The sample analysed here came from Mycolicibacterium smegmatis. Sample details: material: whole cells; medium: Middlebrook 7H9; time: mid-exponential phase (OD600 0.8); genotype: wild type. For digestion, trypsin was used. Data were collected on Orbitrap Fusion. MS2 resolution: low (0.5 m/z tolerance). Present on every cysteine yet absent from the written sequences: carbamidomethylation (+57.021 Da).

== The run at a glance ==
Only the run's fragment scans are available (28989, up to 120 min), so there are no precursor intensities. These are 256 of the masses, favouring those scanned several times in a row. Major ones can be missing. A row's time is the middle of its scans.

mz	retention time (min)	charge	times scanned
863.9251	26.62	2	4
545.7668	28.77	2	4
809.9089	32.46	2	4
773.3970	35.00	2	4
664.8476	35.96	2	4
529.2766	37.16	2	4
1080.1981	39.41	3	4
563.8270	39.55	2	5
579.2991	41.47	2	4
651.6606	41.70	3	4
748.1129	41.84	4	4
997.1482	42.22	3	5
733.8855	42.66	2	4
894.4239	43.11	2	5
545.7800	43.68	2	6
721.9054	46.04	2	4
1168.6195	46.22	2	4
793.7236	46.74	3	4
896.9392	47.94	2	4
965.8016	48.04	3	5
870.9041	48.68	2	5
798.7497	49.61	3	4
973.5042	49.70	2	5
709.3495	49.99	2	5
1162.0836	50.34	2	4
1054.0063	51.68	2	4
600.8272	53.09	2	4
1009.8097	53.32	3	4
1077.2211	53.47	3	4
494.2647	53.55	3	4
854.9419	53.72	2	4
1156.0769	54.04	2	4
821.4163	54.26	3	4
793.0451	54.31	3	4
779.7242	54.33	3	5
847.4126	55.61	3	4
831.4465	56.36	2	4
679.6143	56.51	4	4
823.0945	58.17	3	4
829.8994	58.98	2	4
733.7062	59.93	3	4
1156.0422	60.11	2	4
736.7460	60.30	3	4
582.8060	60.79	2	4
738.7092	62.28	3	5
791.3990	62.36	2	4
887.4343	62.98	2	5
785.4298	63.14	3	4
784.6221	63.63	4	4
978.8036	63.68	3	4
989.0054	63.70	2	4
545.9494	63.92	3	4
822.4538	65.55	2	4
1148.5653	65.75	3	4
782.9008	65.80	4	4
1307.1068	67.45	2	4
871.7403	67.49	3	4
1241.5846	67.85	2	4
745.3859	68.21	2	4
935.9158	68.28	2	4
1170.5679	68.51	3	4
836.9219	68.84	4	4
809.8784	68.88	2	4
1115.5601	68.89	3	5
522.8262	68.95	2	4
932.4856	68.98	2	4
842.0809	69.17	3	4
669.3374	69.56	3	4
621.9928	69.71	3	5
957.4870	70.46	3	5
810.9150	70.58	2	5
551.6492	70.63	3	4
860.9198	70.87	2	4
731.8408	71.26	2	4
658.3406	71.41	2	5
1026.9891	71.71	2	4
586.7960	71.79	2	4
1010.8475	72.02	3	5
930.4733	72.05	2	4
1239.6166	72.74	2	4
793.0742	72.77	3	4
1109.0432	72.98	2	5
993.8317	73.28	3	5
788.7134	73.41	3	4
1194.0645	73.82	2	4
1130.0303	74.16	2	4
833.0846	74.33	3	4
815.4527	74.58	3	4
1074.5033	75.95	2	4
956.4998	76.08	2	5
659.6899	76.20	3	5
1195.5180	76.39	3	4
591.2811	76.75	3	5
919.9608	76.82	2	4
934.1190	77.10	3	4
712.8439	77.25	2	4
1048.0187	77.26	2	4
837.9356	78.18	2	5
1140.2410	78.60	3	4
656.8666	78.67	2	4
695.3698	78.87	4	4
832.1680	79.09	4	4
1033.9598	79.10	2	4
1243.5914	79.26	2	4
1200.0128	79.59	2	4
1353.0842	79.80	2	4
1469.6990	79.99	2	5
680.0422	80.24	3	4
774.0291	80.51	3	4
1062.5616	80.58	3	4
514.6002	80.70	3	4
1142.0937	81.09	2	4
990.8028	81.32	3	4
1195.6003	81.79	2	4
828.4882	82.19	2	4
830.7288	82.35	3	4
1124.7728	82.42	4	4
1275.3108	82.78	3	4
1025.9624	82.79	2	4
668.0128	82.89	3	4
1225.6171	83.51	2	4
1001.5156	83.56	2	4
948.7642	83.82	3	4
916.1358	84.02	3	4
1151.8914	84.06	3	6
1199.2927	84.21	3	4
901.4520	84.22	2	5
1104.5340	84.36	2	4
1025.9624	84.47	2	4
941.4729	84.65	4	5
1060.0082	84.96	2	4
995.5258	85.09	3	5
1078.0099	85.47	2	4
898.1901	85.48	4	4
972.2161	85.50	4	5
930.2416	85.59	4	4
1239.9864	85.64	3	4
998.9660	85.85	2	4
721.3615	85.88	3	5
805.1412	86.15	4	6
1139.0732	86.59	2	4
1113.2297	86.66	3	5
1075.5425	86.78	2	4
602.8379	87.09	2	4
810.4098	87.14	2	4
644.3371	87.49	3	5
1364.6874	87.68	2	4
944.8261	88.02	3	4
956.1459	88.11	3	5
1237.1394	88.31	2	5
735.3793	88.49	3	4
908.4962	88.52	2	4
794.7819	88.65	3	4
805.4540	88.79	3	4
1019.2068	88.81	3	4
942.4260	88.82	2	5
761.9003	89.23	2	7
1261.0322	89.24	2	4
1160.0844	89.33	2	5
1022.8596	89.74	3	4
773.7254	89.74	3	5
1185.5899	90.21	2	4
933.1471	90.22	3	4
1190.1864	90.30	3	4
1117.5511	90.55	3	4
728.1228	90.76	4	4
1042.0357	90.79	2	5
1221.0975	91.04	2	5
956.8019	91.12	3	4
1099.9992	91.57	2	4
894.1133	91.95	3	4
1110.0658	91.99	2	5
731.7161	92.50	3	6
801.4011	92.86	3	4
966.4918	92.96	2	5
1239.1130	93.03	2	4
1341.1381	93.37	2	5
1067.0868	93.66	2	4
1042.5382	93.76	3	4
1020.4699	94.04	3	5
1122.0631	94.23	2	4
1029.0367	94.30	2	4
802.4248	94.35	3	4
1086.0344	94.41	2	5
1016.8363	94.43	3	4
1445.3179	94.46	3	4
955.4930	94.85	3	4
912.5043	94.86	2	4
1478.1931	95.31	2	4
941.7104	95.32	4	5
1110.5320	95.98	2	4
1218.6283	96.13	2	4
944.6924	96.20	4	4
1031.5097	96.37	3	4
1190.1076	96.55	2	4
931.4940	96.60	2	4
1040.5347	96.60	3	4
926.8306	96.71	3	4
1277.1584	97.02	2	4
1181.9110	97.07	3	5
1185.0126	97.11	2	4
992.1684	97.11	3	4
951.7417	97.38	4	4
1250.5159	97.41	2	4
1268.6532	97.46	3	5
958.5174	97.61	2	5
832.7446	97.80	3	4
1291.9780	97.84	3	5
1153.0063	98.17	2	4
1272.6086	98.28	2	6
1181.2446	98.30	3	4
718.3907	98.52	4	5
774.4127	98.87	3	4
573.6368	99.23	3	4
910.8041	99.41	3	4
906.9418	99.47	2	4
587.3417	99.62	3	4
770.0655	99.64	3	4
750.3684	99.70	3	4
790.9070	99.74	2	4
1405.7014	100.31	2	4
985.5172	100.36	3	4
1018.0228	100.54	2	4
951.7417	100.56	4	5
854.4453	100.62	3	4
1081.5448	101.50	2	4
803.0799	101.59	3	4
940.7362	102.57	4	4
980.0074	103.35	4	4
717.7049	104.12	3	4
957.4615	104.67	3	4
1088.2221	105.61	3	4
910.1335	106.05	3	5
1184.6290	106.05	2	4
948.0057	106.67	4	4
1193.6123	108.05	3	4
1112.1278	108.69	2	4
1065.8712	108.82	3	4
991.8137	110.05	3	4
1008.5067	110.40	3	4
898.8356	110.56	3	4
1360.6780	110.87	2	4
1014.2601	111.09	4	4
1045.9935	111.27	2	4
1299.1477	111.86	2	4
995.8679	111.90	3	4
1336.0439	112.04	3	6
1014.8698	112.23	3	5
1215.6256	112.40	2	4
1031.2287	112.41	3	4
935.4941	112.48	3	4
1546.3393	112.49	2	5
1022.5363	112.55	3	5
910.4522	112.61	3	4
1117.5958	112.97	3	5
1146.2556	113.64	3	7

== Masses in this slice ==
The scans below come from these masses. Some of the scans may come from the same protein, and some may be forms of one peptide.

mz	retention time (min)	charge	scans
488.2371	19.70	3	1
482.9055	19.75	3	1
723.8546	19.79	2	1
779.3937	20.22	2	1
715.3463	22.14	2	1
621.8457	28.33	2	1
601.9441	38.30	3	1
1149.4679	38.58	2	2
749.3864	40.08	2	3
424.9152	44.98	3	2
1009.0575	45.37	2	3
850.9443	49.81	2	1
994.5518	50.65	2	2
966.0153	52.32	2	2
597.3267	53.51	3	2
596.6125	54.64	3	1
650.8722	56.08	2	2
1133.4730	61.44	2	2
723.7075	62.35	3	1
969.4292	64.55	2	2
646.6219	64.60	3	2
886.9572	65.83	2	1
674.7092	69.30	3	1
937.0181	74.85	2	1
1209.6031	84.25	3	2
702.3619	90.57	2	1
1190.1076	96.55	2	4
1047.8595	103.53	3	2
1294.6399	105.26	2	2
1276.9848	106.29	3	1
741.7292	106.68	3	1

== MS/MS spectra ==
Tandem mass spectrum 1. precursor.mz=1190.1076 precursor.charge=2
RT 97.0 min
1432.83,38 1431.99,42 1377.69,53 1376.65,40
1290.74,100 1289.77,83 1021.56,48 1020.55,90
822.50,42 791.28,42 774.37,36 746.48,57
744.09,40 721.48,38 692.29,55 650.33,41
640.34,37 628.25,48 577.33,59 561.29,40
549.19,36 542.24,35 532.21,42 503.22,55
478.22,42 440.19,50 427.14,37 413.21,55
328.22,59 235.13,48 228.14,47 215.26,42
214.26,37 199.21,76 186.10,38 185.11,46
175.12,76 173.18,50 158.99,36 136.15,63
What it could be:
1. AYENVDVLVSPATPTTAFGLGEK, probability 99%
Protein: Glutamyl-tRNA(Gln) amidotransferase subunit A (gatA, I7FB57)
Peaks accounted for: 503.22 y(5); 650.33 y(6); 721.48 y(7); 822.50 y(8); 1020.55 y(10); 561.29 y(11)^2; 1289.77 y(13); 1376.65 y(14); 235.13 b(2); 478.22 b(4); 577.33 b(5); 692.29 b(6); 791.28 b(7); 774.37 b(7)-NH3; 136.15 Imm-Y; 1021.56 y(10) 13C

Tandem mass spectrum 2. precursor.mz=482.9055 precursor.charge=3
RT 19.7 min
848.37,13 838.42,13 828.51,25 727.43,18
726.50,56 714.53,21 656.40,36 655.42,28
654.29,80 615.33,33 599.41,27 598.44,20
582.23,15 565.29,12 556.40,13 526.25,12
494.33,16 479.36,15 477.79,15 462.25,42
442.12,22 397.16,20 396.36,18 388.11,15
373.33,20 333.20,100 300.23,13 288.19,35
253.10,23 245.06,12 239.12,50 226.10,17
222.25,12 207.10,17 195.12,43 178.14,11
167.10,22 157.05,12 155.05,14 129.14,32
What it could be:
1. RPGMPDHGHTVSR, probability 90%
Protein: Geranylgeranyl reductase (MSMEI_0998, I7G7T9)
Peaks accounted for: 462.25 y(4); 599.41 y(5); 300.23 y(5)^2; 656.40 y(6); 397.16 y(7)^2; 442.12 b(4); 654.29 b(6); 396.36 b(7)^2; 848.37 b(8); 157.05 y(1)-H2O; 245.06 y(2)-NH3; 582.23 y(5)-NH3; 494.33 y(9)-H2O^2; 129.14 a(1); 226.10 a(2); 655.42 b(6) 13C

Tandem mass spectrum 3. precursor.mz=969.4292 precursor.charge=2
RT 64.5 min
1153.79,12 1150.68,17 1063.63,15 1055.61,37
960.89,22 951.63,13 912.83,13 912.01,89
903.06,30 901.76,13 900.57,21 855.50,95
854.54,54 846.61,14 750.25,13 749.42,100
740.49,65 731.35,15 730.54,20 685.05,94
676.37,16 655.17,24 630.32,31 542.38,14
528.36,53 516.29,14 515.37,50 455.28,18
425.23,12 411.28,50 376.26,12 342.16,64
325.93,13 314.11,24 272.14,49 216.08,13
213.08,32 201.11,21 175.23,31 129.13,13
What it could be:
1. DLPDEPTDYFDDSRPR, probability 99%
Protein: Proteasome-associated ATPase (mpa, A0QZ54)
Peaks accounted for: 175.23 y(1); 272.14 y(2); 515.37 y(4); 630.32 y(5); 1055.61 y(8); 528.36 y(8)^2; 685.05 y(11)^2; 749.42 y(12)^2; 855.50 y(14)^2; 912.01 y(15)^2; 846.61 y(14)-H2O^2; 201.11 a(2); 542.38 a(5); 740.49 a(7) or y(12)-H2O^2; 516.29 y(4) 13C

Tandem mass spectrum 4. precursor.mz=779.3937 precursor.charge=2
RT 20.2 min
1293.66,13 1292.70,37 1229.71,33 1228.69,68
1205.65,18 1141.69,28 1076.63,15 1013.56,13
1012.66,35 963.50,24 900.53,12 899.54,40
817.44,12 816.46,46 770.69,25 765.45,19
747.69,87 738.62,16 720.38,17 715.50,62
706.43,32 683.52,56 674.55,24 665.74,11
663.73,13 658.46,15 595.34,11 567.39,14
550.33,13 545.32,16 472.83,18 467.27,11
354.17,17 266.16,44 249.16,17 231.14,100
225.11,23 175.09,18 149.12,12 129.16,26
What it could be:
1. KHSEIM[Oxidation]GTINQQR, probability 99%
Protein: Cell wall synthesis protein Wag31 (wag31, A0R006)
Peaks accounted for: 175.09 y(1); 545.32 y(4); 658.46 y(5); 816.46 y(7); 963.50 y(8); 1076.63 y(9); 1205.65 y(10); 1292.70 y(11); 715.50 y(12)^2; 266.16 b(2); 595.34 b(5); 1013.56 b(9); 706.43 y(12)-H2O^2; 249.16 b(2)-NH3; 567.39 a(5); 770.69 precursor-H2O^2; 817.44 y(7) 13C; 1293.66 y(11) 13C

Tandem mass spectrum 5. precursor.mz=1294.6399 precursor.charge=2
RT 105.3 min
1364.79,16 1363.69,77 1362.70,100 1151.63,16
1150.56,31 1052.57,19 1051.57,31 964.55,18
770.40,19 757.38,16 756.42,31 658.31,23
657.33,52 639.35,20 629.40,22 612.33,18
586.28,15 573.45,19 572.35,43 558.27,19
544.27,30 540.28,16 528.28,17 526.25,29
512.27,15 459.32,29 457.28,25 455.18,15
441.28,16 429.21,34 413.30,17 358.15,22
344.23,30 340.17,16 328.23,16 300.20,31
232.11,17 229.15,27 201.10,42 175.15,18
What it could be:
1. AEVEDLVLEEVPDVSYNDIGGLGR, probability 99%
Protein: Proteasome-associated ATPase (mpa, A0QZ54)
Peaks accounted for: 175.15 y(1); 232.11 y(2); 459.32 y(5); 572.35 y(6); 964.55 y(9); 1051.57 y(10); 1150.56 y(11); 1362.70 y(13); 201.10 b(2); 300.20 b(3); 429.21 b(4); 544.27 b(5); 657.33 b(6); 756.42 b(7); 328.23 y(3)-NH3; 441.28 y(5)-H2O; 526.25 b(5)-H2O; 639.35 b(6)-H2O; 629.40 a(6); 573.45 y(6) 13C; 658.31 b(6) 13C; 757.38 b(7) 13C; 1052.57 y(10) 13C; 1151.63 y(11) 13C; 1363.69 y(13) 13C

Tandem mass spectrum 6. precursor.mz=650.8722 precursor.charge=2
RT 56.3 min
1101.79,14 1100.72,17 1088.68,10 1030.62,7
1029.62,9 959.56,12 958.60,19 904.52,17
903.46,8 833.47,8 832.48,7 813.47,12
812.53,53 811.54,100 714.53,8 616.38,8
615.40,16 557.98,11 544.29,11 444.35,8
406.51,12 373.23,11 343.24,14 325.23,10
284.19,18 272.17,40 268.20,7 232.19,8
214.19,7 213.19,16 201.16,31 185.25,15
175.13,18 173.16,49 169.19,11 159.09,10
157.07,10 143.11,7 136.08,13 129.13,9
What it could be:
1. TVAAFPVAAAQVR, probability 99%
Protein: Prephenate dehydratase (pheA, A0R643)
Peaks accounted for: 175.13 y(1); 544.29 y(5); 615.40 y(6); 714.53 y(7); 811.54 y(8); 406.51 y(8)^2; 958.60 y(9); 1029.62 y(10); 1100.72 y(11); 201.16 b(2); 272.17 b(3); 343.24 b(4); 157.07 y(1)-H2O; 325.23 b(4)-H2O; 173.16 a(2); 616.38 y(6) 13C; 812.53 y(8) 13C; 959.56 y(9) 13C; 1030.62 y(10) 13C; 1101.79 y(11) 13C

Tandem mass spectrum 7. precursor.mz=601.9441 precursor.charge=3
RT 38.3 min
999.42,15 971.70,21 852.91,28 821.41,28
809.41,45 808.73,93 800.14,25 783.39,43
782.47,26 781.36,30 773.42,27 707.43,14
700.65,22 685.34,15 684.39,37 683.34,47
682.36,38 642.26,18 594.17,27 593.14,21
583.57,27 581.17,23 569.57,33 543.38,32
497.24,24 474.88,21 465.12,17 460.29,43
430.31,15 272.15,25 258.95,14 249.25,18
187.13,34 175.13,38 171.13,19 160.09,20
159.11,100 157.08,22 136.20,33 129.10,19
What it could be:
1. VGDDGTHSAEEVM[Oxidation]ALTR, probability 90%
Protein: Glutamyl-tRNA(Gln) amidotransferase subunit A (gatA, I7FB57)
Peaks accounted for: 175.13 y(1); 460.29 y(4); 852.91 y(16)^2; 157.08 b(2); 272.15 b(3); 682.36 b(7); 129.10 a(2)

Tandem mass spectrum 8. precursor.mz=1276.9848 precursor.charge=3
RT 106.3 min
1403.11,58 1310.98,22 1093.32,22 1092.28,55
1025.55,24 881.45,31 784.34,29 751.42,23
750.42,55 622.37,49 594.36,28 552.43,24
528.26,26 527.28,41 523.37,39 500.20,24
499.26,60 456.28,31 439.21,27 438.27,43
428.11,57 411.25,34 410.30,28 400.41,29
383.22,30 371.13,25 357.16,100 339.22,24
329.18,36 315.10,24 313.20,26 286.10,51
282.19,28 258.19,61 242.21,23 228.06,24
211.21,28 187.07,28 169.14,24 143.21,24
What it could be:
1. VDAAVAAGEQLPSPLAGVPLALKDVFTTTDMPTTCGSK, probability 90%
Protein: Glutamyl-tRNA(Gln) amidotransferase subunit A (gatA, I7FB57)
Peaks accounted for: 552.43 y(5); 750.42 y(7); 881.45 y(8); 1092.28 y(20)^2; 1310.98 y(25)^2; 1403.11 y(27)^2; 286.10 b(3); 357.16 b(4); 456.28 b(5); 527.28 b(6); 784.34 b(9); 1025.55 b(11); 339.22 b(4)-H2O; 438.27 b(5)-H2O; 187.07 a(2); 258.19 a(3); 329.18 a(4); 751.42 y(7) 13C

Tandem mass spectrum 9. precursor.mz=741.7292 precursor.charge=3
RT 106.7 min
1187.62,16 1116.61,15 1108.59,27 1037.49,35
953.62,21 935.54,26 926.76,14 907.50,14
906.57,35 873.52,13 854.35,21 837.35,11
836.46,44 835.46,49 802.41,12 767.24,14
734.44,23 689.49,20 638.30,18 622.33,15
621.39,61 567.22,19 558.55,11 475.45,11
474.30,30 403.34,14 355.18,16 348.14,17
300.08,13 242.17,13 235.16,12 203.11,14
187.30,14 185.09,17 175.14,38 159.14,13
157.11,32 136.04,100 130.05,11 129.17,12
What it could be:
1. IAYLGPEGTFTEAALLQMVAK, probability 90%
Protein: Prephenate dehydratase (pheA, A0R643)
Peaks accounted for: 159.14 y(3)^2; 689.49 y(6); 802.41 y(7); 873.52 y(8); 185.09 b(2); 348.14 b(3); 129.17 y(1)-H2O; 300.08 y(3)-NH3; 157.11 a(2); 136.04 Imm-Y

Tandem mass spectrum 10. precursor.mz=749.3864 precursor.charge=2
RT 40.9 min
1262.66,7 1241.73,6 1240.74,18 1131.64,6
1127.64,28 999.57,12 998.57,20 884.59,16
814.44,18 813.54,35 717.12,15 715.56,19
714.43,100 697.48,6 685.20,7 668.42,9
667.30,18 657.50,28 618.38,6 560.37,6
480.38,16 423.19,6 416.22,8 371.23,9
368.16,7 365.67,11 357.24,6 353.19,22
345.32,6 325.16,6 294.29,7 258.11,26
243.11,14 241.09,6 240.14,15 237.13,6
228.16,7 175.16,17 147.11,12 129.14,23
What it could be:
1. EQLENAVGPQSGLR, probability 99%
Protein: Proteasome-associated ATPase (mpa, A0QZ54)
Peaks accounted for: 175.16 y(1); 345.32 y(3); 560.37 y(5); 657.50 y(6); 714.43 y(7); 813.54 y(8); 884.59 y(9); 998.57 y(10); 1127.64 y(11); 1240.74 y(12); 258.11 b(2); 371.23 b(3); 697.48 y(7)-NH3; 240.14 b(2)-H2O; 353.19 b(3)-H2O; 667.30 b(6)-H2O; 715.56 y(7) 13C; 814.44 y(8) 13C; 999.57 y(10) 13C; 1241.73 y(12) 13C

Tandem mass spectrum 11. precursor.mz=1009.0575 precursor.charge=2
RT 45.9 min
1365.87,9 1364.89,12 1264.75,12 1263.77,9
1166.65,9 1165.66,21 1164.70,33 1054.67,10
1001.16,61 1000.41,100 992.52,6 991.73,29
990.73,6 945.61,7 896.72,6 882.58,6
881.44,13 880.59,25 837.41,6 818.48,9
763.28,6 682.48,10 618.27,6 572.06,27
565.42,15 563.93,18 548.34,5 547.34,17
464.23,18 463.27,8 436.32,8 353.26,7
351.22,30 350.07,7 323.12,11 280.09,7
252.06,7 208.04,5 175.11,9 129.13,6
What it could be:
1. QPAALTATVGVKPTYGTVSR, probability 90%
Protein: Glutamyl-tRNA(Gln) amidotransferase subunit A (gatA, I7FB57)
Peaks accounted for: 175.11 y(1); 682.48 y(6); 880.59 y(8); 1164.70 y(11); 1263.77 y(12); 1364.89 y(13); 896.72 y(18)^2; 990.73 y(9)-H2O; 280.09 b(3)-NH3; 351.22 b(4)-NH3; 463.27 b(5)-H2O; 464.23 b(5)-NH3; 565.42 b(6)-NH3; 991.73 b(11)-H2O; 1000.41 precursor-H2O^2; 881.44 y(8) 13C; 1165.66 y(11) 13C; 1365.87 y(13) 13C

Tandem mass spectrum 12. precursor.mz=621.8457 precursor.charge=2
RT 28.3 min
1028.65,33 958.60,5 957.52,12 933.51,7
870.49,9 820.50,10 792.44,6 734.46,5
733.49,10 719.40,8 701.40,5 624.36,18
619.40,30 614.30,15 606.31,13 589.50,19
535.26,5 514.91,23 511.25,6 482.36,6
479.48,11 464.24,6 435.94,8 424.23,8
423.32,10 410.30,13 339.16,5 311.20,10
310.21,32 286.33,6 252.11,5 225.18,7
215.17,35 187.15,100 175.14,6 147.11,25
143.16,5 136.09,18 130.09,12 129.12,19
What it could be:
1. TIASHNPVLYK, probability 95%
2. TLASHNPVIYK, probability 5%
Mass alone cannot separate the I and L versions.
Protein: Dibenzothiophene monooxygenase (MSMEI_3985, I7FP17)
Peaks accounted for, assuming the first: 147.11 y(1); 310.21 y(2); 423.32 y(3); 619.40 y(5); 733.49 y(6); 870.49 y(7); 435.94 y(7)^2; 957.52 y(8); 479.48 y(8)^2; 1028.65 y(9); 514.91 y(9)^2; 215.17 b(2); 286.33 b(3); 624.36 b(6); 820.50 b(8); 933.51 b(9); 129.12 y(1)-H2O; 606.31 b(6)-H2O; 187.15 a(2); 482.36 a(5); 792.44 a(8); 136.09 Imm-Y; 734.46 y(6) 13C; 958.60 y(8) 13C

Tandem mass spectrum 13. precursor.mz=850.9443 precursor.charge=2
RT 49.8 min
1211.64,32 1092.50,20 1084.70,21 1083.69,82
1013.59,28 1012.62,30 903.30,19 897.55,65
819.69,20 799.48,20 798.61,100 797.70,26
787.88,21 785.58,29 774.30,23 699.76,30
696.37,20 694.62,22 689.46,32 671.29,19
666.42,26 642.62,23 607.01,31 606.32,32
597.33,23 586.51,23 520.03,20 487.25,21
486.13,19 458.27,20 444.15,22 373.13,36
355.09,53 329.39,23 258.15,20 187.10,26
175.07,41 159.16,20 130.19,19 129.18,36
What it could be:
1. DSTSVKADVPDVVAAAR, probability 99%
Protein: Glutamyl-tRNA(Gln) amidotransferase subunit A (gatA, I7FB57)
Peaks accounted for: 487.25 y(5); 586.51 y(6); 798.61 y(8); 897.55 y(9); 1012.62 y(10); 1083.69 y(11); 1211.64 y(12); 606.32 y(12)^2; 699.76 y(14)^2; 689.46 b(7); 903.30 b(9); 373.13 b(4)-H2O; 671.29 b(7)-H2O; 175.07 y(1) or a(2); 799.48 y(8) 13C; 1084.70 y(11) 13C

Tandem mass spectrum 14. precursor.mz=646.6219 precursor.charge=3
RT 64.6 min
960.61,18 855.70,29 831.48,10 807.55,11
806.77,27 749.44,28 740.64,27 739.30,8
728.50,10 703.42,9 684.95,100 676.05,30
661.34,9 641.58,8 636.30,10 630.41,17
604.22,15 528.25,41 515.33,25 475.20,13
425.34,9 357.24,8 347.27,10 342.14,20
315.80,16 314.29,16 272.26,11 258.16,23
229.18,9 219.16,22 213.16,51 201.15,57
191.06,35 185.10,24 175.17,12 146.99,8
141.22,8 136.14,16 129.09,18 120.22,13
Same neutral mass as scan 3, at another charge and at about the same time. The peaks in common include that scan's y(1), y(2), y(4), y(5), y(8)^2, y(11)^2, y(12)^2 and y(14)^2.
What it could be:
1. DLPDEPTDYFDDSRPR, probability 99%
Protein: Proteasome-associated ATPase (mpa, A0QZ54)
Peaks accounted for: 175.17 y(1); 272.26 y(2); 515.33 y(4); 258.16 y(4)^2; 630.41 y(5); 315.80 y(5)^2; 528.25 y(8)^2; 636.30 y(10)^2; 684.95 y(11)^2; 749.44 y(12)^2; 806.77 y(13)^2; 855.70 y(14)^2; 229.18 b(2); 676.05 y(11)-H2O^2; 703.42 b(12)-H2O^2; 201.15 a(2); 120.22 Imm-F; 136.14 Imm-Y

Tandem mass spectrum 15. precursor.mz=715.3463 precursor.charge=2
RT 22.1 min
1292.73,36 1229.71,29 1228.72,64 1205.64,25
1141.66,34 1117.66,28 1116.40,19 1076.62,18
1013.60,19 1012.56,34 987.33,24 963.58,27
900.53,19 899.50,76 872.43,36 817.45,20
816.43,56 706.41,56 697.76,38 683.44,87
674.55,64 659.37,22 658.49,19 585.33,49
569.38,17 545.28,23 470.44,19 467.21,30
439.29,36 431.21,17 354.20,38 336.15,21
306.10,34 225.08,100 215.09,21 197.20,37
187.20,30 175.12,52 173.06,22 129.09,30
Compared with scan 4, the neutral mass is about 128.09 Da lighter. Shared peaks include scan 4's y(1), y(4), y(5), y(7), y(8), y(9), y(10) and y(11). Shifted by that mass: scan 4's b(5) to 467.21 (b(4) here).
What it could be:
1. HSEIM[Oxidation]GTINQQR, probability 99%
Protein: Cell wall synthesis protein Wag31 (wag31, A0R006)
Peaks accounted for: 175.12 y(1); 431.21 y(3); 545.28 y(4); 658.49 y(5); 816.43 y(7); 963.58 y(8); 1076.62 y(9); 1205.64 y(10); 1292.73 y(11); 225.08 b(2); 354.20 b(3); 467.21 b(4); 336.15 b(3)-H2O; 197.20 a(2); 439.29 a(4); 706.41 precursor-H2O^2; 817.45 y(7) 13C

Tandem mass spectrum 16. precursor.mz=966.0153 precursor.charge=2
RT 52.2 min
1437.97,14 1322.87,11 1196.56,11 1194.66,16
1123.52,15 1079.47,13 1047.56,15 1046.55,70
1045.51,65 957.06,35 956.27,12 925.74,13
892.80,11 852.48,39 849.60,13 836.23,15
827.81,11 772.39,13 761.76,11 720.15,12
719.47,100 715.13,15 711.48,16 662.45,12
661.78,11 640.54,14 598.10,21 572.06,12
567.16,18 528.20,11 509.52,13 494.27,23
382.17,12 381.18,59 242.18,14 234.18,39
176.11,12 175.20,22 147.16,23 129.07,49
What it could be:
1. IKIERPDAEAAQDIFSK, probability 99%
Protein: Proteasome-associated ATPase (mpa, A0QZ54)
Peaks accounted for: 147.16 y(1); 234.18 y(2); 381.18 y(3); 494.27 y(4); 1079.47 y(10); 242.18 b(2); 640.54 b(5); 852.48 b(7); 1123.52 b(10); 849.60 b(15)^2; 129.07 y(1)-H2O; 598.10 y(11)^2 or b(11)^2; 719.47 b(6)-H2O or b(13)^2; 1194.66 b(11) or y(11); 957.06 precursor-H2O^2; 382.17 y(3) 13C

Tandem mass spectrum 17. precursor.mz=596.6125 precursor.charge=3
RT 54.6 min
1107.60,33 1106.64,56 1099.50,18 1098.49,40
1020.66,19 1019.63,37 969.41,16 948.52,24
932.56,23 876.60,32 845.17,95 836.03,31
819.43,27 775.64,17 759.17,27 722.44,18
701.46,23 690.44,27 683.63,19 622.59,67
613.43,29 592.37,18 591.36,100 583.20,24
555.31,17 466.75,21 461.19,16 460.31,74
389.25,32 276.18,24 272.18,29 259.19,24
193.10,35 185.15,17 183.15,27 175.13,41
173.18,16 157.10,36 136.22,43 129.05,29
Compared with scan 7, the neutral mass is about 15.99 Da lighter. Recurring here: that scan's b(2), b(3), y(1) and y(4). Moved by the same mass, divided by the ion's charge: that scan's y(16)^2 to 845.17.
What it could be:
1. VGDDGTHSAEEVMALTR, probability 99%
Protein: Glutamyl-tRNA(Gln) amidotransferase subunit A (gatA, I7FB57)
Peaks accounted for: 175.13 y(1); 276.18 y(2); 389.25 y(3); 460.31 y(4); 591.36 y(5); 690.44 y(6); 819.43 y(7); 948.52 y(8); 1019.63 y(9); 1106.64 y(10); 622.59 y(11)^2; 701.46 y(13)^2; 759.17 y(14)^2; 845.17 y(16)^2; 157.10 b(2); 272.18 b(3); 969.41 b(10); 1098.49 b(11); 259.19 y(2)-NH3; 613.43 y(11)-H2O^2; 836.03 y(16)-H2O^2; 129.05 a(2); 461.19 y(4) 13C; 592.37 y(5) 13C; 1020.66 y(9) 13C; 1099.50 b(11) 13C; 1107.60 y(10) 13C

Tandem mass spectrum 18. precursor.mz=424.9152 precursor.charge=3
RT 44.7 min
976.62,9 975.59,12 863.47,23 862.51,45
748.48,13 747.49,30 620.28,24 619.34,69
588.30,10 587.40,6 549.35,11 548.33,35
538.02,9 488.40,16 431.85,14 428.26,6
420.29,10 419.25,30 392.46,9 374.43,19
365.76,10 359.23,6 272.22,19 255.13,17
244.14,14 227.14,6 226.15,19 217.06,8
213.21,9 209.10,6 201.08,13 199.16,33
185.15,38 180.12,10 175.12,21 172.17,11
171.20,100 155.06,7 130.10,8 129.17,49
What it could be:
1. VVVLDKAEFPR, probability 99%
Protein: Geranylgeranyl reductase (MSMEI_0998, I7G7T9)
Peaks accounted for: 175.12 y(1); 272.22 y(2); 419.25 y(3); 548.33 y(4); 619.34 y(5); 747.49 y(6); 374.43 y(6)^2; 862.51 y(7); 431.85 y(7)^2; 975.59 y(8); 488.40 y(8)^2; 538.02 y(9)^2; 359.23 y(9)^3; 587.40 y(10)^2; 199.16 b(2); 171.20 a(2); 420.29 y(3) 13C; 549.35 y(4) 13C; 620.28 y(5) 13C; 748.48 y(6) 13C; 863.47 y(7) 13C; 976.62 y(8) 13C

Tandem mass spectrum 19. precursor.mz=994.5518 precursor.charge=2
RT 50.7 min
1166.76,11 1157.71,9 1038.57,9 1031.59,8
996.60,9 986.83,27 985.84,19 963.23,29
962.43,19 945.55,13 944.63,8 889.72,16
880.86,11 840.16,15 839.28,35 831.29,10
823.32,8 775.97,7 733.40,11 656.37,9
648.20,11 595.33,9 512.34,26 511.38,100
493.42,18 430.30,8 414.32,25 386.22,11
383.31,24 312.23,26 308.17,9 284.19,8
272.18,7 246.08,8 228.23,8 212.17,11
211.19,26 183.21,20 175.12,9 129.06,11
What it could be:
1. PLTPADVHNVAFSKPPIGK, probability 99%
Protein: Cell wall synthesis protein Wag31 (wag31, A0R006)
Peaks accounted for: 414.32 y(4); 511.38 y(5); 944.63 y(9); 1157.71 y(11); 648.20 y(12)^2; 839.28 y(16)^2; 889.72 y(17)^2; 211.19 b(2); 312.23 b(3); 595.33 b(6); 945.55 b(9); 129.06 y(1)-H2O; 493.42 y(5)-H2O; 183.21 a(2); 284.19 a(3); 985.84 precursor-H2O^2; 512.34 y(5) 13C

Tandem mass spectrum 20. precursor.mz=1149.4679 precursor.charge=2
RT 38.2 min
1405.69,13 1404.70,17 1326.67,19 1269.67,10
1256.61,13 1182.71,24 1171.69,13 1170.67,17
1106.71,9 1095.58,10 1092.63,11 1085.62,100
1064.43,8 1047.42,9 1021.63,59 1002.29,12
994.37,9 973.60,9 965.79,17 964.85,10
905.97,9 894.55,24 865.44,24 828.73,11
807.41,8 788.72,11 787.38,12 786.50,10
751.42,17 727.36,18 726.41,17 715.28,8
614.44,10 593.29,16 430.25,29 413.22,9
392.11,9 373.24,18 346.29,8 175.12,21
What it could be:
1. TNM[Oxidation]DEFAM[Oxidation]GSSTENSAYGPTR, probability 99%
Protein: Glutamyl-tRNA(Gln) amidotransferase subunit A (gatA, I7FB57)
Peaks accounted for: 175.12 y(1); 373.24 y(3); 430.25 y(4); 593.29 y(5); 751.42 y(7); 865.44 y(8); 994.37 y(9); 1095.58 y(10); 1269.67 y(12); 1326.67 y(13); 413.22 y(4)-NH3; 807.41 b(7)-H2O

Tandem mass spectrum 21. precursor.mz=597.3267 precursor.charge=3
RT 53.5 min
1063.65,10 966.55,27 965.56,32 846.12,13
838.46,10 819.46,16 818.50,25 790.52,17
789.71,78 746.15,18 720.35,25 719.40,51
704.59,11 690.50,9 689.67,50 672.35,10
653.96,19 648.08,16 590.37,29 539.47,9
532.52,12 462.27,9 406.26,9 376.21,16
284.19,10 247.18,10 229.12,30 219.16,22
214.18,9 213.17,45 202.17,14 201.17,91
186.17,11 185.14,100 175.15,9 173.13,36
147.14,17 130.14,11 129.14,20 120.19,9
What it could be:
1. VLSLAQDTADRLTSTAK, probability 99%
Protein: Cell wall synthesis protein Wag31 (wag31, A0R006)
Peaks accounted for: 147.14 y(1); 406.26 y(4); 1063.65 y(10); 532.52 y(10)^2; 653.96 y(12)^2; 689.67 y(13)^2; 746.15 y(14)^2; 789.71 y(15)^2; 846.12 y(16)^2; 213.17 b(2); 129.14 y(1)-H2O; 201.17 y(2)-NH3; 185.14 a(2)

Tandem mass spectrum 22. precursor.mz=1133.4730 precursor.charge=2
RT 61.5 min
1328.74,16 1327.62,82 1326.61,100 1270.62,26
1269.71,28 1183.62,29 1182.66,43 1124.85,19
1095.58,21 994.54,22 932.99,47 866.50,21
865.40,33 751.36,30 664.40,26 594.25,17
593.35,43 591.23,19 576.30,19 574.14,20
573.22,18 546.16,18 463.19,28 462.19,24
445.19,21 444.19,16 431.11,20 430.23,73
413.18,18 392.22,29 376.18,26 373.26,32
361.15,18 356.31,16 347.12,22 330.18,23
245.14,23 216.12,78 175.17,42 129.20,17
Relative to scan 20, the neutral mass is about 31.99 Da lighter. Shared peaks include that scan's y(4), y(5), y(7), y(8), y(9), y(10), y(12) and y(13).
What it could be:
1. TNMDEFAMGSSTENSAYGPTR, probability 99%
Protein: Glutamyl-tRNA(Gln) amidotransferase subunit A (gatA, I7FB57)
Peaks accounted for: 175.17 y(1); 373.26 y(3); 430.23 y(4); 593.35 y(5); 664.40 y(6); 751.36 y(7); 865.40 y(8); 994.54 y(9); 1095.58 y(10); 1182.66 y(11); 1269.71 y(12); 1326.61 y(13); 216.12 b(2); 347.12 b(3); 462.19 b(4); 591.23 b(5); 356.31 y(3)-NH3; 413.18 y(4)-NH3; 576.30 y(5)-NH3; 330.18 b(3)-NH3; 444.19 b(4)-H2O; 445.19 b(4)-NH3; 573.22 b(5)-H2O; 574.14 b(5)-NH3; 431.11 y(4) 13C; 594.25 y(5) 13C; 866.50 y(8) 13C; 1183.62 y(11) 13C; 1270.62 y(12) 13C; 1327.62 y(13) 13C

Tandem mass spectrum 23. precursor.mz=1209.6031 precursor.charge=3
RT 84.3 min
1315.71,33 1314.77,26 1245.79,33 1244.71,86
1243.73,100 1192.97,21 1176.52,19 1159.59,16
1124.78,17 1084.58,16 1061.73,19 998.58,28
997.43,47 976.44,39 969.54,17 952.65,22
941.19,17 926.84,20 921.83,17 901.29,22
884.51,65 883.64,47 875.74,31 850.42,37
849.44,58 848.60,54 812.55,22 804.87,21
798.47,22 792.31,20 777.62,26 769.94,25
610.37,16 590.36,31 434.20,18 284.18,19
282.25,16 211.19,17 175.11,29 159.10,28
What it could be:
1. NPWNTERVPGGSGGGSAAALAAYQAPLAIGSDTGGSIR, probability 90%
Protein: Glutamyl-tRNA(Gln) amidotransferase subunit A (gatA, I7FB57)
Peaks accounted for: 175.11 y(1); 590.36 y(6); 792.31 y(8); 849.44 y(9); 1243.73 y(13); 1314.77 y(14); 1315.71 y(30)^2; 997.43 b(8); 777.62 b(16)^2; 848.60 b(18)^2; 976.44 b(21)^2; 1192.97 b(25)^2; 969.54 a(8); 159.10 Imm-W; 850.42 y(9) 13C; 998.58 b(8) 13C; 1244.71 y(13) 13C

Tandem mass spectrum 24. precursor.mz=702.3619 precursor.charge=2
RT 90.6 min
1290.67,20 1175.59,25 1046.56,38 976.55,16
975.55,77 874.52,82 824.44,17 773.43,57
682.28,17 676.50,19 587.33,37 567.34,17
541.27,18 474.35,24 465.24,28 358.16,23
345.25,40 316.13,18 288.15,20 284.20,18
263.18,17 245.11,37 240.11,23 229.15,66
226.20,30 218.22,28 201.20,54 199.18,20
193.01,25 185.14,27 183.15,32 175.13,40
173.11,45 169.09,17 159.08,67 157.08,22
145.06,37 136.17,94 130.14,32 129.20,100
What it could be:
1. LDEATTWLEGLR, probability 99%
Protein: Prephenate dehydratase (pheA, A0R643)
Peaks accounted for: 175.13 y(1); 288.15 y(2); 345.25 y(3); 474.35 y(4); 587.33 y(5); 773.43 y(6); 874.52 y(7); 975.55 y(8); 1046.56 y(9); 1175.59 y(10); 1290.67 y(11); 229.15 b(2); 358.16 b(3); 157.08 y(1)-H2O; 201.20 a(2); 159.08 Imm-W; 976.55 y(8) 13C

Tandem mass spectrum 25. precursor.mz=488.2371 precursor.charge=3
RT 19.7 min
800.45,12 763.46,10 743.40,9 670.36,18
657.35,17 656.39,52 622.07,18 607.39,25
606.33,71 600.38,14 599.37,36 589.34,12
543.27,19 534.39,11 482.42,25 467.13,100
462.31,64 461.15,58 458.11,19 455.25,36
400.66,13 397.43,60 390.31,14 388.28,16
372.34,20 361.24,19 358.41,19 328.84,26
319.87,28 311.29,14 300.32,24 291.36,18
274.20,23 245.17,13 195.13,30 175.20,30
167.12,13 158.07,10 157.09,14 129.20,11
Against scan 2, this peptide measures about 15.99 Da heavier. The peaks in common include that scan's y(4), y(5), y(5)^2, y(6) and y(7)^2. Shifted by that mass: that scan's b(4) to 458.11, b(6) to 670.36.
What it could be:
1. RPGM[Oxidation]PDHGHTVSR, probability 99%
Protein: Geranylgeranyl reductase (MSMEI_0998, I7G7T9)
Peaks accounted for: 175.20 y(1); 361.24 y(3); 462.31 y(4); 599.37 y(5); 300.32 y(5)^2; 656.39 y(6); 328.84 y(6)^2; 397.43 y(7)^2; 311.29 b(3); 458.11 b(4); 670.36 b(6); 245.17 y(2)-NH3; 319.87 y(6)-H2O^2; 388.28 y(7)-H2O^2; 129.20 a(1); 482.42 precursor-H2O^3; 600.38 y(5) 13C; 657.35 y(6) 13C

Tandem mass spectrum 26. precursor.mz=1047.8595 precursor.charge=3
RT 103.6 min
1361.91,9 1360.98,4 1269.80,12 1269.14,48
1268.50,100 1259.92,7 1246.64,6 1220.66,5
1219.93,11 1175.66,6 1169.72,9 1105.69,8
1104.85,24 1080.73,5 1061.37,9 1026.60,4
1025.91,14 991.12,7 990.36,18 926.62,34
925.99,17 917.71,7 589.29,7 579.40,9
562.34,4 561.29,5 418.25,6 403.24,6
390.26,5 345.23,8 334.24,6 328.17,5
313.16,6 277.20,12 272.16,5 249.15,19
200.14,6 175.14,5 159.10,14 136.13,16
Compared with scan 24, this peptide measures about 1737.85 Da heavier. The peaks in common include that scan's y(1), y(3) and y(10).
What it could be:
1. YLGSWPTESAAGAPPPRLDEATTWLEGLR, probability 99%
Protein: Prephenate dehydratase (pheA, A0R643)
Peaks accounted for: 175.14 y(1); 345.23 y(3); 1175.66 y(10); 925.99 y(16)^2; 990.36 y(18)^2; 1025.91 y(19)^2; 1061.37 y(20)^2; 1104.85 y(21)^2; 1219.93 y(23)^2; 1268.50 y(24)^2; 277.20 b(2); 334.24 b(3); 1220.66 b(12); 328.17 y(3)-NH3; 589.29 b(5)-H2O; 1269.14 b(24)-H2O^2; 249.15 a(2); 136.13 Imm-Y; 159.10 Imm-W

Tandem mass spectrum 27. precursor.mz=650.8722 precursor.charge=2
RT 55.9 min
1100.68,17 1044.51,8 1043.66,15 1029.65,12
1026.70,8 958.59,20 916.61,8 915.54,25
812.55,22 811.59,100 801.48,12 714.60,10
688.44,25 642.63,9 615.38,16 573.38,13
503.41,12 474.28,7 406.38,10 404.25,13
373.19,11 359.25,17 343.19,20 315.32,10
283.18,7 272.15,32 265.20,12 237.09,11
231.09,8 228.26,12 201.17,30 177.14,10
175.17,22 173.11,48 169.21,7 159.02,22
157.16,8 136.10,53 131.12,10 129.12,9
Same precursor as scan 6 and at about the same time. The peaks in common include that scan's y(1), y(6), y(7), y(8), y(8)^2, y(9), y(10) and y(11).
What it could be:
1. TVAAFPVAAAQVR, probability 99%
Protein: Prephenate dehydratase (pheA, A0R643)
Peaks accounted for: 175.17 y(1); 615.38 y(6); 714.60 y(7); 811.59 y(8); 406.38 y(8)^2; 958.59 y(9); 1029.65 y(10); 1100.68 y(11); 201.17 b(2); 272.15 b(3); 343.19 b(4); 157.16 y(1)-H2O; 173.11 a(2); 315.32 a(4); 812.55 y(8) 13C

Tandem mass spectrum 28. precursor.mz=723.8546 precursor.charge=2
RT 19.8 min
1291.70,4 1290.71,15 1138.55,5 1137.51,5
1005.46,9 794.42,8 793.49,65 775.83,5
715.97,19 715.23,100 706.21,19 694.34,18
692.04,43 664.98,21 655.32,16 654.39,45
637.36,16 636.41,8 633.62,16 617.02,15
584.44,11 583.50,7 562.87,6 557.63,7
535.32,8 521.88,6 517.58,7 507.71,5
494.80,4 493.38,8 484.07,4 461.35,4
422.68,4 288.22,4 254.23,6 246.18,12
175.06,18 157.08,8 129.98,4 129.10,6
What it could be:
1. RPGMPDHGHTVSR, probability 99%
Protein: Geranylgeranyl reductase (MSMEI_0998, I7G7T9)
Peaks accounted for: 175.06 y(1); 793.49 y(7); 1005.46 y(9); 1290.71 y(12); 254.23 b(2); 654.39 b(6); 493.38 b(9)^2; 157.08 y(1)-H2O; 636.41 b(6)-H2O; 637.36 b(6)-NH3; 584.44 b(11)-H2O^2; 129.10 a(1); 715.23 precursor-H2O^2; 655.32 b(6) 13C; 794.42 y(7) 13C; 1291.70 y(12) 13C

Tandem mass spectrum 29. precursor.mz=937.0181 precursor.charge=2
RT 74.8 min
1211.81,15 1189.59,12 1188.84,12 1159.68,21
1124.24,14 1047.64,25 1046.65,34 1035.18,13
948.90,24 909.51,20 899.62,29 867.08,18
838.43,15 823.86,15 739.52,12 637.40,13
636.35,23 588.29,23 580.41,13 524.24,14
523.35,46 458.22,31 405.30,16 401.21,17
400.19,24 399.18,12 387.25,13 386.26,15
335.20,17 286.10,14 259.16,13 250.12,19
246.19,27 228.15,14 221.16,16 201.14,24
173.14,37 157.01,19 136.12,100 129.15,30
What it could be:
1. TVLDTALLHAVIAGHDAR, probability 90%
Protein: Glutamyl-tRNA(Gln) amidotransferase subunit A (gatA, I7FB57)
Peaks accounted for: 246.19 y(2); 739.52 y(7); 838.43 y(8); 909.51 y(9); 1046.65 y(10); 1159.68 y(11); 580.41 y(11)^2; 201.14 b(2); 228.15 y(2)-H2O; 173.14 a(2); 286.10 a(3); 1047.64 y(10) 13C

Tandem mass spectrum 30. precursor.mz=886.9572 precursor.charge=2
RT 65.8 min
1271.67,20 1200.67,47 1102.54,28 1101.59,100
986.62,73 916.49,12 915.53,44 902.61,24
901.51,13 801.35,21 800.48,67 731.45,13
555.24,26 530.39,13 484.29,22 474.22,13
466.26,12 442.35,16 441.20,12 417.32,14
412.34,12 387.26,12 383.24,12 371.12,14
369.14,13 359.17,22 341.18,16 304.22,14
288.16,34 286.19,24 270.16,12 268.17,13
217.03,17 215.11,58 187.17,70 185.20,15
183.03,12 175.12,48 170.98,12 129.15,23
What it could be:
1. TLATDAVDANGNVIIER at M+1, probability 90%
Protein: DNA-directed RNA polymerase subunit beta' (rpoC, A0QS66)
Peaks accounted for: 175.12 y(1); 304.22 y(2); 417.32 y(3); 530.39 y(4); 800.48 y(7); 215.11 b(2); 286.19 b(3); 387.26 b(4); 268.17 b(3)-H2O; 369.14 b(4)-H2O; 484.29 b(5)-H2O; 555.24 b(6)-H2O; 187.17 a(2); 359.17 a(4); 474.22 a(5); 801.35 y(7) 13C

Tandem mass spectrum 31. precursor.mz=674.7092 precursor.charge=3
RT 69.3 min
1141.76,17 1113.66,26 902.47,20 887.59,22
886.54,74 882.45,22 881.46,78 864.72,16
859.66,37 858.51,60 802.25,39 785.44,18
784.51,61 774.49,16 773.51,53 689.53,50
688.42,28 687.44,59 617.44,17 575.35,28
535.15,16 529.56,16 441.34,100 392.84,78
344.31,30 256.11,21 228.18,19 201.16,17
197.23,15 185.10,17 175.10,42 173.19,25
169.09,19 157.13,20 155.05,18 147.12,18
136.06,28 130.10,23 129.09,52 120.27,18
What it could be:
1. TRFVLVGLPGTPPPATGADR, probability 90%
Protein: Prephenate dehydratase (pheA, A0R643)
Peaks accounted for: 175.10 y(1); 687.44 y(7); 344.31 y(7)^2; 784.51 y(8); 392.84 y(8)^2; 881.46 y(9); 441.34 y(9)^2; 617.44 b(5); 773.51 b(7); 886.54 b(8); 1141.76 b(11); 157.13 y(1)-H2O; 688.42 y(7) 13C; 774.49 b(7) 13C; 785.44 y(8) 13C; 882.45 y(9) 13C; 887.59 b(8) 13C

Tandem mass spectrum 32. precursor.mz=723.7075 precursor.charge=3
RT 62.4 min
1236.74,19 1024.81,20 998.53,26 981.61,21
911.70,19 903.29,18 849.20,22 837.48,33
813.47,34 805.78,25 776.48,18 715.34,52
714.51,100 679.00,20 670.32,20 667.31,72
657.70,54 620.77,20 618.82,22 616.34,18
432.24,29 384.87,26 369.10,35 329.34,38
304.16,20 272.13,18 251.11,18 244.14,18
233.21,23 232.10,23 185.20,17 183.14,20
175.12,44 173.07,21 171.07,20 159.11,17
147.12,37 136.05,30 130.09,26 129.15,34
Relative to scan 10, this peptide measures about 671.34 Da heavier. Shared peaks include that scan's y(1), y(7), y(8) and y(10).
What it could be:
1. EAAMLREQLENAVGPQSGLR, probability 99%
Protein: Proteasome-associated ATPase (mpa, A0QZ54)
Peaks accounted for: 175.12 y(1); 432.24 y(4); 329.34 y(6)^2; 714.51 y(7); 813.47 y(8); 998.53 y(10); 620.77 y(12)^2; 272.13 b(3); 679.00 b(12)^2; 805.78 b(15)^2; 183.14 b(2)-H2O; 244.14 a(3); 173.07 a(2) or y(3)^2; 670.32 b(12)-NH3^2 or b(12)-H2O^2; 715.34 y(7) 13C

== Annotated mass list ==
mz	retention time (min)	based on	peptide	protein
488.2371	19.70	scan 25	RPGM[Oxidation]PDHGHTVSR	Geranylgeranyl reductase (I7G7T9)
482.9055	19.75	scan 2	RPGMPDHGHTVSR	Geranylgeranyl reductase (I7G7T9)
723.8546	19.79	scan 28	RPGMPDHGHTVSR	Geranylgeranyl reductase (I7G7T9)
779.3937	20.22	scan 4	KHSEIM[Oxidation]GTINQQR	wag31
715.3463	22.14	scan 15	HSEIM[Oxidation]GTINQQR	wag31
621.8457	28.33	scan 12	TIASHNPVLYK	Dibenzothiophene monooxygenase (I7FP17)
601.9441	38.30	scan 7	VGDDGTHSAEEVM[Oxidation]ALTR	gatA
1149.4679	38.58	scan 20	TNM[Oxidation]DEFAM[Oxidation]GSSTENSAYGPTR	gatA
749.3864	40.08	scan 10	EQLENAVGPQSGLR	mpa
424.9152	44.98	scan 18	VVVLDKAEFPR	Geranylgeranyl reductase (I7G7T9)
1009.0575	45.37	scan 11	QPAALTATVGVKPTYGTVSR	gatA
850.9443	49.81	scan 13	DSTSVKADVPDVVAAAR	gatA
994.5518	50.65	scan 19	PLTPADVHNVAFSKPPIGK	wag31
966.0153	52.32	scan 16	IKIERPDAEAAQDIFSK	mpa
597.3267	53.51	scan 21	VLSLAQDTADRLTSTAK	wag31
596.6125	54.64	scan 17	VGDDGTHSAEEVMALTR	gatA
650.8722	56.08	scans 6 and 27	TVAAFPVAAAQVR	pheA
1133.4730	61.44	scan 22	TNMDEFAMGSSTENSAYGPTR	gatA
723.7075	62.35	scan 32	EAAMLREQLENAVGPQSGLR	mpa
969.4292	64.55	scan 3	DLPDEPTDYFDDSRPR	mpa
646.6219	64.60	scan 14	DLPDEPTDYFDDSRPR	mpa
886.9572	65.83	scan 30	TLATDAVDANGNVIIER at M+1	rpoC
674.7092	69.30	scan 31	TRFVLVGLPGTPPPATGADR	pheA
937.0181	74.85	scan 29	TVLDTALLHAVIAGHDAR	gatA
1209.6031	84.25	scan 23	NPWNTERVPGGSGGGSAAALAAYQAPLAIGSDTGGSIR	gatA
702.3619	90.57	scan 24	LDEATTWLEGLR	pheA
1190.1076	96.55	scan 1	AYENVDVLVSPATPTTAFGLGEK	gatA
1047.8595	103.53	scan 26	YLGSWPTESAAGAPPPRLDEATTWLEGLR	pheA
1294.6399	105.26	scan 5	AEVEDLVLEEVPDVSYNDIGGLGR	mpa
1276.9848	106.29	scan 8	VDAAVAAGEQLPSPLAGVPLALKDVFTTTDMPTTCGSK	gatA
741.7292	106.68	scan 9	IAYLGPEGTFTEAALLQMVAK	pheA

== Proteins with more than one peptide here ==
- Scans 1, 7, 8, 11, 13, 17, 20, 22, 23 and 29: 8 peptides of Glutamyl-tRNA(Gln) amidotransferase subunit A (gatA, I7FB57). These scans cover residues 60-97, 125-203, 222-256, 340-356 and 401-423 of its 494 residues.
- Scans 2, 18, 25 and 28: 2 peptides of Geranylgeranyl reductase (MSMEI_0998, I7G7T9). These scans cover residues 30-40 and 89-101 of its 395 residues.
- Scans 3, 5, 10, 14, 16 and 32: 5 peptides of Proteasome-associated ATPase (mpa, A0QZ54). These scans cover residues 36-55, 201-216, 240-263 and 439-455 of its 613 residues.
- Scans 4, 15, 19 and 21: 4 peptides of Cell wall synthesis protein Wag31 (wag31, A0R006). These scans cover residues 2-20, 116-132 and 200-212 of its 272 residues.
- Scans 6, 9, 24, 26, 27 and 31: 5 peptides of Prephenate dehydratase (pheA, A0R643). These scans cover residues 4-24, 111-123, 183-202 and 276-304 of its 310 residues.